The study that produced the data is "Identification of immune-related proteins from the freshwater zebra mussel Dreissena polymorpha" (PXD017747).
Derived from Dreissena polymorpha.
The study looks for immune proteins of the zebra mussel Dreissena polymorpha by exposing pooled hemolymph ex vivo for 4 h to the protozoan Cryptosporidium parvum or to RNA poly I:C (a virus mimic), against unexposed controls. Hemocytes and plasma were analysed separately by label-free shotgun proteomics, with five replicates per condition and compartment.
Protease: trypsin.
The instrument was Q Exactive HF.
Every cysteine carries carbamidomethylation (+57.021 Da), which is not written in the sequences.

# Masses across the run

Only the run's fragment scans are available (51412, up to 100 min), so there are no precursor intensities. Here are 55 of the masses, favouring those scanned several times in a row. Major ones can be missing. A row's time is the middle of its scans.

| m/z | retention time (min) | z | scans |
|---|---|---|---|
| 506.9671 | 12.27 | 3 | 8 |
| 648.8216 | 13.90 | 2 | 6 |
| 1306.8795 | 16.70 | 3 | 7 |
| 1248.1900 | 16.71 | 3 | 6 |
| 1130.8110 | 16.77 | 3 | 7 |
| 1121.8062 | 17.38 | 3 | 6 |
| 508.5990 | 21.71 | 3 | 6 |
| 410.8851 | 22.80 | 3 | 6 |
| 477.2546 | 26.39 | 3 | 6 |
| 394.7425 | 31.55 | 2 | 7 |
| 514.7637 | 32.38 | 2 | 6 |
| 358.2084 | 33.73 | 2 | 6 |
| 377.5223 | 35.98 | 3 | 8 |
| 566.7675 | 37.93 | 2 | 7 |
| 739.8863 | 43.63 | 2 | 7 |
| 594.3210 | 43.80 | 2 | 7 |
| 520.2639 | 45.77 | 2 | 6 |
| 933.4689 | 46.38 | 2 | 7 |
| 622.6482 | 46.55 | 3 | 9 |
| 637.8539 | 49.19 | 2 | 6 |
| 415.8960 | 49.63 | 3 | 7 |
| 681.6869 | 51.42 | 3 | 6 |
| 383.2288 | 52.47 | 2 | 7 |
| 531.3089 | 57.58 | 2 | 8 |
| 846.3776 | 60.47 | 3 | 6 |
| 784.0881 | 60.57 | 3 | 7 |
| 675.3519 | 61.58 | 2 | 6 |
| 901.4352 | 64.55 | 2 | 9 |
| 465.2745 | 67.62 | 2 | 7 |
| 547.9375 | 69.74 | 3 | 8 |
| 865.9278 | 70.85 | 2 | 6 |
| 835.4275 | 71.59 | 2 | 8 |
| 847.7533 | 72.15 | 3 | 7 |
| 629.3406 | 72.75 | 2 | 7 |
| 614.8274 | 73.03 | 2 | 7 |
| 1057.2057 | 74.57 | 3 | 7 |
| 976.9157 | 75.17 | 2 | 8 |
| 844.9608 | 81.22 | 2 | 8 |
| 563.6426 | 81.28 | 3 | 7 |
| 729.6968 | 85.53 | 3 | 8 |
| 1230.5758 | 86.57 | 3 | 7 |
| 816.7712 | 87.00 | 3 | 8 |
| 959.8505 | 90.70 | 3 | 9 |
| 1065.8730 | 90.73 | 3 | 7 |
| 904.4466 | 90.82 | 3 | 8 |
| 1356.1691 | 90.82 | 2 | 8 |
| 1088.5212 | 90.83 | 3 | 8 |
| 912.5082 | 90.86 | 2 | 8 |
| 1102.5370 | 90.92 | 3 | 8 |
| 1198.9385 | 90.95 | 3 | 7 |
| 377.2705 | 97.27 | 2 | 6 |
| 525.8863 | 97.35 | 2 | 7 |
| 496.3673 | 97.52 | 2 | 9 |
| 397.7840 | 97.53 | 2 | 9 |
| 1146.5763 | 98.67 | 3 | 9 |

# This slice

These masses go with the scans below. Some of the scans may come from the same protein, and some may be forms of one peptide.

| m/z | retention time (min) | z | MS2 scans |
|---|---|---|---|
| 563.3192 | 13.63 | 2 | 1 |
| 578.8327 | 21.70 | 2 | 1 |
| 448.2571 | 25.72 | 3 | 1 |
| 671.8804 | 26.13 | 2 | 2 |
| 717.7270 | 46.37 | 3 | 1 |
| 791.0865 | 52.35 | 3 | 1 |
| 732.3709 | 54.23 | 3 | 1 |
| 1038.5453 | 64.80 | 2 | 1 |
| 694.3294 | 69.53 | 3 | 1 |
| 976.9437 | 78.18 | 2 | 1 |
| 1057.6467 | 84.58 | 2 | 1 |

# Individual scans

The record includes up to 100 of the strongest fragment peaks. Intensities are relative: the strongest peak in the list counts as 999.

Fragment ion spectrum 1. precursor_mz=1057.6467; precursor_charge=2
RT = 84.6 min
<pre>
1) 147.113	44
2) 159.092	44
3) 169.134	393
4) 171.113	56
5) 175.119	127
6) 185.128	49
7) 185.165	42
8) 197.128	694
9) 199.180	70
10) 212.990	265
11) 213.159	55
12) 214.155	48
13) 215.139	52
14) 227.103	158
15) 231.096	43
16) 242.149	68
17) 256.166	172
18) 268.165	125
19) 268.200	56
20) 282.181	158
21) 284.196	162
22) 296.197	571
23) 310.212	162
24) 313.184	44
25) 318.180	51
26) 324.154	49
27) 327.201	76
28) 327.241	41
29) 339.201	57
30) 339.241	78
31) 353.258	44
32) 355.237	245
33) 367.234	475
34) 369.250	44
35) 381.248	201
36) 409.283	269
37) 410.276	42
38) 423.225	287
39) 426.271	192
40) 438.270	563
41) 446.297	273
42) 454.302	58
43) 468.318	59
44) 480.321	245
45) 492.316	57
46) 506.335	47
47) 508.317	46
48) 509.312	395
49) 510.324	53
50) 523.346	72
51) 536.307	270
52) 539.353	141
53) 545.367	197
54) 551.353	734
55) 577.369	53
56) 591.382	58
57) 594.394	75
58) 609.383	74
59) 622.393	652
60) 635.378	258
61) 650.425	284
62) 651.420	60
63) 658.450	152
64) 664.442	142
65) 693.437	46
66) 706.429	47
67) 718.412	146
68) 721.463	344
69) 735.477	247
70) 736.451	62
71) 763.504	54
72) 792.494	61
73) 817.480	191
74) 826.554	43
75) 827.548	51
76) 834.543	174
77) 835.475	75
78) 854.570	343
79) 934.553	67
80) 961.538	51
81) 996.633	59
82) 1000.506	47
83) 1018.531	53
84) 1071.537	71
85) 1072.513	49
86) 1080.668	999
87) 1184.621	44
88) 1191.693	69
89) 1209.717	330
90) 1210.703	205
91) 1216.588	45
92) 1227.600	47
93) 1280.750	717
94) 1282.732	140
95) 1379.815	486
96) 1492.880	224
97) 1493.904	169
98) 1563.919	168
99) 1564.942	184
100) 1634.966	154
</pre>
Labelled peaks: 147.113 [y1] | 446.297 [y4] | 545.367 [y5] | 658.450 [y6] | 854.570 [y8] | 1080.668 [y10] | 1209.717 [y11] | 1280.750 [y12] | 1379.815 [y13] | 1492.880 [y14] | 1563.919 [y15] | 1634.966 [y16] | 185.128 [b2] | 282.181 [b3] | 381.248 [b4] | 480.321 [b5] | 551.353 [b6] | 622.393 [b7] | 735.477 [b8] | 834.543 [b9] | 327.241 [y3-H2O] | 1191.693 [y11-H2O] | 594.394 [a7] | 242.149 [int VAA] | 256.166 [int AAL] | 268.165 [int APV] | 284.196 [int ALV] | 296.197 [int PVV] | 310.212 [int PVI] | 324.154 [int PEP] | 355.237 [int VAAL] | 367.234 [int APVV] | 409.283 [int PVIV] | 423.225 [int PEPV] | 438.270 [int PVVAA] | 536.307 [int PEPVI] | 635.378 [int PEPVIV]
Proposed sequence: IAPVVAALVAEPEPVIVTVVK
Estimated probability: 0.99
Could also be: nothing close
Protein: FHA domain-containing protein (DPMN_065973, A0A9D3YWY0)

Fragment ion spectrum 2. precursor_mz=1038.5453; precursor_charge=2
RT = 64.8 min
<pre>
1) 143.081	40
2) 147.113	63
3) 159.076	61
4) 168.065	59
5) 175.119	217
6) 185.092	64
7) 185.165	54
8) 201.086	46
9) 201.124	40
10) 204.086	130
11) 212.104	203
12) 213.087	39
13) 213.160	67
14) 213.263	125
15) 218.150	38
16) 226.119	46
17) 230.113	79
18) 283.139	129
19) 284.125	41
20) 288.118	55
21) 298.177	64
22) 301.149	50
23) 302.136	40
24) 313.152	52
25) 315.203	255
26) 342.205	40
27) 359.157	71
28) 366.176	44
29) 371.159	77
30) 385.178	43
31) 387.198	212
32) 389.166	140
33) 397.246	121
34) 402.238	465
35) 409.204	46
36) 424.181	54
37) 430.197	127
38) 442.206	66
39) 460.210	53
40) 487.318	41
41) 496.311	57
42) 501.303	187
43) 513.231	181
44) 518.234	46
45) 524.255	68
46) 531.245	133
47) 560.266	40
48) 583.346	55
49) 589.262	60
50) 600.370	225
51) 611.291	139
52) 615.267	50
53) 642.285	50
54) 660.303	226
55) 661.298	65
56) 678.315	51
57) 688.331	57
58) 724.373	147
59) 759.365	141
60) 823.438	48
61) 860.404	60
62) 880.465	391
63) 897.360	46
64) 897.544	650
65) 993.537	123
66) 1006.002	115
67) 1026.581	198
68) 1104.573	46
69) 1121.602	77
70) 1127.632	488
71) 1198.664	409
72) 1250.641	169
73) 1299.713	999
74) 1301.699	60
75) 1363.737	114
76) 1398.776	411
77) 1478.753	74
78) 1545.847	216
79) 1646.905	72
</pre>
Labelled peaks: 147.113 [y1] | 218.150 [y2] | 315.203 [y3] | 402.238 [y4] | 501.303 [y5] | 600.370 [y6] | 897.544 [y9] | 1026.581 [y10] | 1127.632 [y11] | 1198.664 [y12] | 1299.713 [y13] | 1398.776 [y14] | 1545.847 [y15] | 1646.905 [y16] | 143.081 [b2] | 230.113 [b3] | 301.149 [b4] | 430.197 [b5] | 531.245 [b6] | 678.315 [b7] | 201.124 [y2-NH3] | 298.177 [y3-NH3] | 583.346 [y6-NH3] | 212.104 [b3-H2O] | 283.139 [b4-H2O] | 513.231 [b6-H2O] | 660.303 [b7-H2O] | 759.365 [b8-H2O] | 860.404 [b9-H2O] | 159.076 [int AS] | 185.092 [int SP] | 201.086 [int AE] | 284.125 [int AET-H2O] | 288.118 [int SAE] | 302.136 [int AET] | 359.157 [int ASAE] | 389.166 [int SAET] | 397.246 [int PTVV] | 496.311 [int PTVVV]
Proposed sequence: AASAETFVTATEPTVVVSPAK
Estimated probability: 0.99
Could also be: nothing close
Protein: FHA domain-containing protein (DPMN_065973, A0A9D3YWY0)

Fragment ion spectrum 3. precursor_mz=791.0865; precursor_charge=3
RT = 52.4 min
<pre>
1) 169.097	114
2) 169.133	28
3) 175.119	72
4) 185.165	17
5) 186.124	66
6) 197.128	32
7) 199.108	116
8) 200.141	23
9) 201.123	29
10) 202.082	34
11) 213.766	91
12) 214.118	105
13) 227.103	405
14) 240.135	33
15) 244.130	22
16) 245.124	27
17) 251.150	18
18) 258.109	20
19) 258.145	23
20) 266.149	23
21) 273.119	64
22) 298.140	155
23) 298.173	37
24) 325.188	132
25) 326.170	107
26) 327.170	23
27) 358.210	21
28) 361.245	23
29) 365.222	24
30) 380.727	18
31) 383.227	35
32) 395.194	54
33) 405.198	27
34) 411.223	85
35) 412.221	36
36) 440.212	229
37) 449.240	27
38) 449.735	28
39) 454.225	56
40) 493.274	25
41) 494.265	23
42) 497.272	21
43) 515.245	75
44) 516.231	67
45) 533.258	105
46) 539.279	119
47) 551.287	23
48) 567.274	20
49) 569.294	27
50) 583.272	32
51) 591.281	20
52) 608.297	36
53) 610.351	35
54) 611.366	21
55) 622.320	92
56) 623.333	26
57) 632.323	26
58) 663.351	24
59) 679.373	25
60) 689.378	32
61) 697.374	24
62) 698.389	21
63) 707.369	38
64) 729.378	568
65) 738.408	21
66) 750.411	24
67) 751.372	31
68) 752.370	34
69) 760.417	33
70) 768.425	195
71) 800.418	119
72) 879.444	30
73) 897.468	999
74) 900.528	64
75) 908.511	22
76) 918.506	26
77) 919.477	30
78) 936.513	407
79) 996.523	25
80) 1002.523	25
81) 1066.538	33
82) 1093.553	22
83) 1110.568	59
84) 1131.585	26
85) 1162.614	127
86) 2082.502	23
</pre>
Labelled peaks: 405.198 [y3] | 533.258 [y4] | 632.323 [y5] | 729.378 [y6] | 800.418 [y7] | 897.468 [y8] | 449.240 [y8^2+] | 996.523 [y9] | 1110.568 [y10] | 200.141 [b2] | 497.272 [b5] | 610.351 [b6] | 768.425 [b8] | 936.513 [b10] | 1162.614 [b12] | 258.145 [y2-H2O] | 515.245 [y4-H2O] | 516.231 [y4-NH3] | 879.444 [y8-H2O] | 1093.553 [y10-NH3] | 240.135 [b5-H2O^2+] | 679.373 [b7-H2O] | 750.411 [b8-H2O] | 918.506 [b10-H2O] | 919.477 [b10-NH3] | 169.097 [int AP] | 169.133 [int VP-CO] | 186.124 [int VN-CO] | 197.128 [int VP] | 199.108 [int PE-CO] | 201.123 [int IS] | 214.118 [int VN] | 227.103 [int PE] | 258.109 [int QE] | 266.149 [int PAP] | 298.140 [int APE] | 325.188 [int PVQ] | 326.170 [int PEV] | 327.170 [int SAPA] | 395.194 [int PAPE] | 411.223 [int PEAI] | 440.212 [int PEVN] | 493.274 [int PAPVQ] | 494.265 [int PAPEV] | 539.279 [int PEVNV] | 569.294 [int PEAISA] | 583.272 [int PVQEE] | 622.320 [int PAPVQE]
Proposed sequence: KAPEAISAPAPEVNVPAPVQEEK
Estimated probability: 0.99
Could also be: nothing close
Protein: FHA domain-containing protein (DPMN_065973, A0A9D3YWY0)

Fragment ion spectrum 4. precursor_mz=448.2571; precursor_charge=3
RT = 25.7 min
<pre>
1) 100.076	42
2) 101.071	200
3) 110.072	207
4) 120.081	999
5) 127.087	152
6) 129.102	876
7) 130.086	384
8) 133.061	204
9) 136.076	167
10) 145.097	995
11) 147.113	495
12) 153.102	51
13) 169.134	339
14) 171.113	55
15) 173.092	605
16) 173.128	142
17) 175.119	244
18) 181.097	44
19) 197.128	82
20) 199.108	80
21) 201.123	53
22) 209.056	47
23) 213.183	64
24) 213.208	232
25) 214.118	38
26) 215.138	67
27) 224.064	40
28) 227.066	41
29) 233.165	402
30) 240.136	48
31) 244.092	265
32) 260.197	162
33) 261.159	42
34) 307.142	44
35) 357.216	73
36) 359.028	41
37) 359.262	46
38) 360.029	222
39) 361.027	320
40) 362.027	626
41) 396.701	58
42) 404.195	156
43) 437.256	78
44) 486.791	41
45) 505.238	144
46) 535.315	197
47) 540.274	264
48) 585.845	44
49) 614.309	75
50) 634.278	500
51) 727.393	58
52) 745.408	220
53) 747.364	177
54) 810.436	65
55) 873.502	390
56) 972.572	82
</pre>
Labelled peaks: 147.113 [y1] | 260.197 [y2] | 359.262 [y3] | 745.408 [y6] | 873.502 [y7] | 437.256 [y7^2+] | 972.572 [y8] | 486.791 [y8^2+] | 535.315 [y9^2+] | 357.216 [y9^3+] | 585.845 [y10^2+] | 173.092 [b2] | 727.393 [b7] | 129.102 [y1-H2O] | 130.086 [y1-NH3] | 145.097 [a2] | 101.071 [imm. Q]
Proposed sequence: TATPVKEQEVIK
Estimated probability: 0.99
Could also be: nothing close
Protein: FHA domain-containing protein (DPMN_065973, A0A9D3YWY0)

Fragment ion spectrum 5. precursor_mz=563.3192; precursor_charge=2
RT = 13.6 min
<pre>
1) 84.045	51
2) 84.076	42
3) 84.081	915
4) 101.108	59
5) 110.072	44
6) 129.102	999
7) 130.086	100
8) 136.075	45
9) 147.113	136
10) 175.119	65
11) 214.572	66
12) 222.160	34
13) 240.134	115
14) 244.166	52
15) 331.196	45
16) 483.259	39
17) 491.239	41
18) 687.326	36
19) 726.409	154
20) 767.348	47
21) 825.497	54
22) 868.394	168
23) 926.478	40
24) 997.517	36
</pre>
Labelled peaks: 147.113 [y1] | 244.166 [y2] | 331.196 [y3] | 726.409 [y8] | 926.478 [y10] | 997.517 [y11] | 129.102 [y1-H2O] | 130.086 [y1-NH3] | 101.108 [a1] | 84.045 [imm. E-H2O] | 84.081 [imm. K-NH3]
Proposed sequence: KAAEPGVAASPK
Estimated probability: 0.99
Could also be: nothing close
Protein: FHA domain-containing protein (DPMN_065973, A0A9D3YWY0)

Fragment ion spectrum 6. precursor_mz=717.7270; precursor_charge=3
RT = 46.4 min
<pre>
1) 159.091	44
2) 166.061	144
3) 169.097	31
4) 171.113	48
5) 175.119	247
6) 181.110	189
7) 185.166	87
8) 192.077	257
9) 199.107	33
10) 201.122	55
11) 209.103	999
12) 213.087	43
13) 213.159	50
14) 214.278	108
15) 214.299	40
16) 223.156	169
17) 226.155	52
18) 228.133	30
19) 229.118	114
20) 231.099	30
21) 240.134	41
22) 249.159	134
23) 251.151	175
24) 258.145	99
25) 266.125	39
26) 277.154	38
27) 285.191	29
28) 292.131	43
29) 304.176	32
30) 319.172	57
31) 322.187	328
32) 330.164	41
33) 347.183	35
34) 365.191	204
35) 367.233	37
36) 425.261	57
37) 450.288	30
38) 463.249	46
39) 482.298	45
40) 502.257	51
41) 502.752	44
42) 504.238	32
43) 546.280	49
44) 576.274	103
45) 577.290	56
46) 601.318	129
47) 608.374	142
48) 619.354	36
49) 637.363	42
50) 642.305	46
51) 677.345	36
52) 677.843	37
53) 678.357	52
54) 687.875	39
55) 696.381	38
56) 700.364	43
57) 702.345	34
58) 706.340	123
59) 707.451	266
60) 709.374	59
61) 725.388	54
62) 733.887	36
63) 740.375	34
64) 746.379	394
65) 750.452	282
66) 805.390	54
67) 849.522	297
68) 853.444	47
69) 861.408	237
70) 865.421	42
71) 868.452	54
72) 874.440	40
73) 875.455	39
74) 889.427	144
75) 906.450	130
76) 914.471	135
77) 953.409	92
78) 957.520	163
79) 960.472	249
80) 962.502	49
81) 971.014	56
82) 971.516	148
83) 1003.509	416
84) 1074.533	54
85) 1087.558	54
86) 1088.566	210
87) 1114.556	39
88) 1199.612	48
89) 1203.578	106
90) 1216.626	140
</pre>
Labelled peaks: 463.249 [y4] | 577.290 [y5] | 706.340 [y6] | 805.390 [y7] | 906.450 [y8] | 1003.509 [y9] | 502.257 [y9^2+] | 1074.533 [y10] | 1203.578 [y11] | 240.134 [b3] | 637.363 [b7] | 750.452 [b8] | 849.522 [b9] | 425.261 [b9^2+] | 258.145 [y2-NH3] | 889.427 [y8-NH3] | 619.354 [b7-H2O] | 330.164 [int TVE] | 482.298 [int PATLV] | 608.374 [int PKPATL] | 642.305 [int PTVENT]
Proposed sequence: AAPKPATLVVEAPTVENTSQK
Estimated probability: 0.99
Could also be: nothing close
Protein: FHA domain-containing protein (DPMN_065973, A0A9D3YWY0)

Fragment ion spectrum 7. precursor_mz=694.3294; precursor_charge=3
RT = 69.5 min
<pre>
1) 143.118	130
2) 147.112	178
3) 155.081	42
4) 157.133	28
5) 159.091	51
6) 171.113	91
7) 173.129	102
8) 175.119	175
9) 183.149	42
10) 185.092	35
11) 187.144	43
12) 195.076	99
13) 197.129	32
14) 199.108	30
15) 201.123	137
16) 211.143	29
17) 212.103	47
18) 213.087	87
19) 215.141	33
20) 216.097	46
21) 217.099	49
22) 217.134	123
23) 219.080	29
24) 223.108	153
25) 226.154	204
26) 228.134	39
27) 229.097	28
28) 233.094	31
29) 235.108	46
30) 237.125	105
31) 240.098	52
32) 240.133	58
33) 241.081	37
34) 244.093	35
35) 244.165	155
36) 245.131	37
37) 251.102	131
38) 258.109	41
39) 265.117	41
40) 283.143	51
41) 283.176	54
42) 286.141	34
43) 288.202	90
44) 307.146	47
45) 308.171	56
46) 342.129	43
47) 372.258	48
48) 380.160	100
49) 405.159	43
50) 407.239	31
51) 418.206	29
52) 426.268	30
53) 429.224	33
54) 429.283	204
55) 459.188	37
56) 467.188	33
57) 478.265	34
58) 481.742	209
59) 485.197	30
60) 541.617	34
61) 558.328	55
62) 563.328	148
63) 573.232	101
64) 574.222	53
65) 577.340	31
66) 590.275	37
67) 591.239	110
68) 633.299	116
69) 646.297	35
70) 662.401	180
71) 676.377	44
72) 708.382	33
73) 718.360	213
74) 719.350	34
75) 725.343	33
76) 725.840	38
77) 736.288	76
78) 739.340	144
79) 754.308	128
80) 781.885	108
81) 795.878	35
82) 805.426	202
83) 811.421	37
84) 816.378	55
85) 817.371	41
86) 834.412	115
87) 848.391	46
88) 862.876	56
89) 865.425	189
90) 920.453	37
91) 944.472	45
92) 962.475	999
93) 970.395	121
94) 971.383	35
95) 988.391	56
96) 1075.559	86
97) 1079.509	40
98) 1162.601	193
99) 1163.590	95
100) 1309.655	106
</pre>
Labelled peaks: 147.112 [y1] | 372.258 [y3] | 429.283 [y4] | 215.141 [y4^2+] | 558.328 [y5] | 718.360 [y6] | 865.425 [y7] | 962.475 [y8] | 481.742 [y8^2+] | 1075.559 [y9] | 1162.601 [y10] | 1309.655 [y11] | 258.109 [b2] | 848.391 [y7-NH3] | 944.472 [y8-H2O] | 240.098 [b2-H2O] | 241.081 [b2-NH3] | 342.129 [b3-NH3] | 591.239 [b5-H2O] | 754.308 [b6-H2O] | 988.391 [b8-H2O] | 283.176 [int GPK] | 405.159 [int PFC]
Proposed sequence: QETYSYFSLPFCEGPKK
Estimated probability: 0.98
Could also be: nothing close
Protein: Transmembrane 9 superfamily member (DPMN_025540, A0A9D4LTG3)

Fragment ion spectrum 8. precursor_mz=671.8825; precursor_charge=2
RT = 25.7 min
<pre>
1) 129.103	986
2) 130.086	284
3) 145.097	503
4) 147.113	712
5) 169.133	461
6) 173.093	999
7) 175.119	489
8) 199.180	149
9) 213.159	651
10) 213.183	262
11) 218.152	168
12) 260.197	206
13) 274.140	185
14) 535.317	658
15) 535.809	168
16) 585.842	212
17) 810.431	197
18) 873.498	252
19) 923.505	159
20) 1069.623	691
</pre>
The same neutral mass as scan 4, at another charge and at about the same time. Shared peaks include that scan's b2, y1, y2, y7, y9^2+ and y10^2+.
Labelled peaks: 147.113 [y1] | 260.197 [y2] | 873.498 [y7] | 1069.623 [y9] | 535.317 [y9^2+] | 585.842 [y10^2+] | 173.093 [b2] | 274.140 [b3] | 129.103 [y1-H2O] | 130.086 [y1-NH3] | 145.097 [a2] | 213.159 [int VI]
Proposed sequence: TATPVKEQEVIK
Estimated probability: 0.90
Could also be: nothing close
Protein: FHA domain-containing protein (DPMN_065973, A0A9D3YWY0)

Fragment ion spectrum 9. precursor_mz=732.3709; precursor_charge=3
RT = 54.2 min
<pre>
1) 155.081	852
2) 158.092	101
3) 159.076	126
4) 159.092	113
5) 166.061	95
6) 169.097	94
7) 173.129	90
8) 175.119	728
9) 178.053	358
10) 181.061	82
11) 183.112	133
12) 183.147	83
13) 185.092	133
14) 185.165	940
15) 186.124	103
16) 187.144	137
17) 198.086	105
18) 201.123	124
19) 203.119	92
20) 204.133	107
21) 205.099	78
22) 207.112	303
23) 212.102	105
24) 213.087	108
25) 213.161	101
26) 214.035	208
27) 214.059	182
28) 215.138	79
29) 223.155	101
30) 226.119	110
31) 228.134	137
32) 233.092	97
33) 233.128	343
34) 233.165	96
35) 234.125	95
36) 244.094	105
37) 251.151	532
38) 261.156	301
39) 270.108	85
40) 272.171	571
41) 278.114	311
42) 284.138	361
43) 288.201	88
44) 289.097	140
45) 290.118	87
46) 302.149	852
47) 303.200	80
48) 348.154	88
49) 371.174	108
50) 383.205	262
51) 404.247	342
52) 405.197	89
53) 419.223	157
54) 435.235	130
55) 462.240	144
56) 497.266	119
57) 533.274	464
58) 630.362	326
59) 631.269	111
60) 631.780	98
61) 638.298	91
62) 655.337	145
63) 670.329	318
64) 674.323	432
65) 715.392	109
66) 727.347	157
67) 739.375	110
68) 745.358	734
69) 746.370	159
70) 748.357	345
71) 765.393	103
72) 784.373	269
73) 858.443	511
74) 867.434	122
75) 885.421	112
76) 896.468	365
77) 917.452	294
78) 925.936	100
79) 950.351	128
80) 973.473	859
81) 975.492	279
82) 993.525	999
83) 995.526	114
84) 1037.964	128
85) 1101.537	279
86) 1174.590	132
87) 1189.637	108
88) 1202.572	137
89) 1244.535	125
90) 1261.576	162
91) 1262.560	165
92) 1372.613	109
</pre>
Labelled peaks: 303.200 [y3] | 404.247 [y4] | 896.468 [y8] | 993.525 [y9] | 497.266 [y9^2+] | 867.434 [y16^2+] | 462.240 [b4] | 674.323 [b6] | 745.358 [b7] | 858.443 [b8] | 973.473 [b9] | 1101.537 [b10] | 1202.572 [b11] | 715.392 [y7-H2O] | 727.347 [b7-H2O] | 207.112 [a2] | 348.154 [int PYS]
Proposed sequence: AYARPDAIDQTPYSLETGVK
Estimated probability: 0.99
Could also be: nothing close
Protein: Aminopeptidase (DPMN_022999, A0A9D4LLF9)

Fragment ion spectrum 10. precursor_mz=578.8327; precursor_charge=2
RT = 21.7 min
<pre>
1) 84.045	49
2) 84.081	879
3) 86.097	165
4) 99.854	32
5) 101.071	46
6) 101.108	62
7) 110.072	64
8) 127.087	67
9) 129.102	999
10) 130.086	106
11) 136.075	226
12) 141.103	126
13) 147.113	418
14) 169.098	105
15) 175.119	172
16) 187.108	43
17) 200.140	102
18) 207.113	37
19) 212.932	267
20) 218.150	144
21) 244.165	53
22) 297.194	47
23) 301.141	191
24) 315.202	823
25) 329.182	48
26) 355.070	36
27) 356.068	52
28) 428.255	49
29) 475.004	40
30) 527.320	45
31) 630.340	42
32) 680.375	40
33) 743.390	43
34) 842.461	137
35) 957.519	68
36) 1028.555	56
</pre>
Labelled peaks: 147.113 [y1] | 218.150 [y2] | 315.202 [y3] | 630.340 [y6] | 957.519 [y9] | 1028.555 [y10] | 200.140 [b2] | 329.182 [b3] | 428.255 [b4] | 527.320 [b5] | 743.390 [b7] | 842.461 [b8] | 129.102 [y1-H2O] | 130.086 [y1-NH3] | 297.194 [y3-H2O] | 101.108 [a1] | 84.045 [imm. E-H2O] | 84.081 [imm. K-NH3]
Proposed sequence: KAEVVDTVPAK
Estimated probability: 0.99
Could also be: nothing close
Protein: FHA domain-containing protein (DPMN_065973, A0A9D3YWY0)

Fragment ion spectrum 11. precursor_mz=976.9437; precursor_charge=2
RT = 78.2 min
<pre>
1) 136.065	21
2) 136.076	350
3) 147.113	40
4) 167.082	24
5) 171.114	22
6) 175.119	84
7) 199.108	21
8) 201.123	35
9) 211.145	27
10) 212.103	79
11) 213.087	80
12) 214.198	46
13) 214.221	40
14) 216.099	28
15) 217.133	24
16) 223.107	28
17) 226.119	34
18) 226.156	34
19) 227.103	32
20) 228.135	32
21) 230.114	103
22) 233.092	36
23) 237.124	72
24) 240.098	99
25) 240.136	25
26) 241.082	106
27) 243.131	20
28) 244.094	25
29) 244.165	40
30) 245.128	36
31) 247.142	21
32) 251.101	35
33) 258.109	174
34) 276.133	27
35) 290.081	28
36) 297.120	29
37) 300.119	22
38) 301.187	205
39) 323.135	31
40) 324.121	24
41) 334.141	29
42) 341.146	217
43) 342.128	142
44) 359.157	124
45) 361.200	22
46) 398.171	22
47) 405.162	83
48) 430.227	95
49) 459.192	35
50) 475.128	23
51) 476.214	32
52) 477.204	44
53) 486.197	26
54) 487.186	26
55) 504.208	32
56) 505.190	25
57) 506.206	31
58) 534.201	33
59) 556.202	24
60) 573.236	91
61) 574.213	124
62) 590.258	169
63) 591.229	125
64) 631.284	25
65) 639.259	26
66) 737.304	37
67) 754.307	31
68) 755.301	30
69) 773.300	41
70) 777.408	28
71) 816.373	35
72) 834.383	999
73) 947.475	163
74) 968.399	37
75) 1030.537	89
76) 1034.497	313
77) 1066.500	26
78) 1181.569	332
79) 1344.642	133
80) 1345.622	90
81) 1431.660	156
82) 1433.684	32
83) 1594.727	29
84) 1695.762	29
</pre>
Relative to scan 7, this peptide measures about 128.09 Da lighter. The peaks in common include that scan's b2 and y1. Shifted by that mass: that scan's y3 to 244.165 (y2 here), y4 to 301.187 (y3 here), y5 to 430.227 (y4 here), y6 to 590.258 (y5 here), y8 to 834.383 (y7 here).
Labelled peaks: 147.113 [y1] | 244.165 [y2] | 301.187 [y3] | 430.227 [y4] | 590.258 [y5] | 834.383 [y7] | 947.475 [y8] | 1034.497 [y9] | 1181.569 [y10] | 1344.642 [y11] | 1431.660 [y12] | 1594.727 [y13] | 1695.762 [y14] | 258.109 [b2] | 359.157 [b3] | 226.156 [y2-H2O] | 573.236 [y5-NH3] | 816.373 [y7-H2O] | 240.098 [b2-H2O] | 241.082 [b2-NH3] | 341.146 [b3-H2O] | 342.128 [b3-NH3] | 504.208 [b4-H2O] | 505.190 [b4-NH3] | 754.307 [b6-H2O] | 1345.622 [b11-H2O] | 230.114 [a2] | 201.123 [int SL] | 211.145 [int LP] | 217.133 [int PF-CO] | 223.107 [int YS-CO] | 233.092 [int YS-H2O] | 245.128 [int PF] | 251.101 [int YS] | 290.081 [int CE] | 398.171 [int SYF] | 405.162 [int PFC] | 534.201 [int PFCE] | 136.076 [imm. Y]
Proposed sequence: QETYSYFSLPFCEGPK
Estimated probability: 0.99
Could also be: nothing close
Protein: Transmembrane 9 superfamily member (DPMN_025540, A0A9D4LTG3)

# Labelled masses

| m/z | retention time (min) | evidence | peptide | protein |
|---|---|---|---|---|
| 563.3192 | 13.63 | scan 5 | KAAEPGVAASPK | FHA domain-containing protein (A0A9D3YWY0) |
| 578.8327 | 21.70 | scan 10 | KAEVVDTVPAK | FHA domain-containing protein (A0A9D3YWY0) |
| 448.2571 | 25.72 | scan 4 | TATPVKEQEVIK | FHA domain-containing protein (A0A9D3YWY0) |
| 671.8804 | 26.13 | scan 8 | TATPVKEQEVIK | FHA domain-containing protein (A0A9D3YWY0) |
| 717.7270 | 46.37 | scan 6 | AAPKPATLVVEAPTVENTSQK | FHA domain-containing protein (A0A9D3YWY0) |
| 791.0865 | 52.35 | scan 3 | KAPEAISAPAPEVNVPAPVQEEK | FHA domain-containing protein (A0A9D3YWY0) |
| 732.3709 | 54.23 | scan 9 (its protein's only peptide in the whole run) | AYARPDAIDQTPYSLETGVK | Aminopeptidase (A0A9D4LLF9) (rests on one peptide) |
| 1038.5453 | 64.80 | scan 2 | AASAETFVTATEPTVVVSPAK | FHA domain-containing protein (A0A9D3YWY0) |
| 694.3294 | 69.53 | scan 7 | QETYSYFSLPFCEGPKK | Transmembrane 9 superfamily member (A0A9D4LTG3) |
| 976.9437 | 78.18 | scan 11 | QETYSYFSLPFCEGPK | Transmembrane 9 superfamily member (A0A9D4LTG3) |
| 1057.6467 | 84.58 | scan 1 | IAPVVAALVAEPEPVIVTVVK | FHA domain-containing protein (A0A9D3YWY0) |

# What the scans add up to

- Scans 1, 2, 3, 4, 5, 6, 8 and 10: 7 peptides of FHA domain-containing protein (DPMN_065973, A0A9D3YWY0). These scans cover residues 1485-1507, 1670-1681, 1699-1719, 1721-1731, 1735-1755, 1778-1798 and 1805-1816 of its 1868 residues.
- Scans 7 and 11: 2 peptides of Transmembrane 9 superfamily member (DPMN_025540, A0A9D4LTG3). These scans cover residues 44-60 of its 581 residues.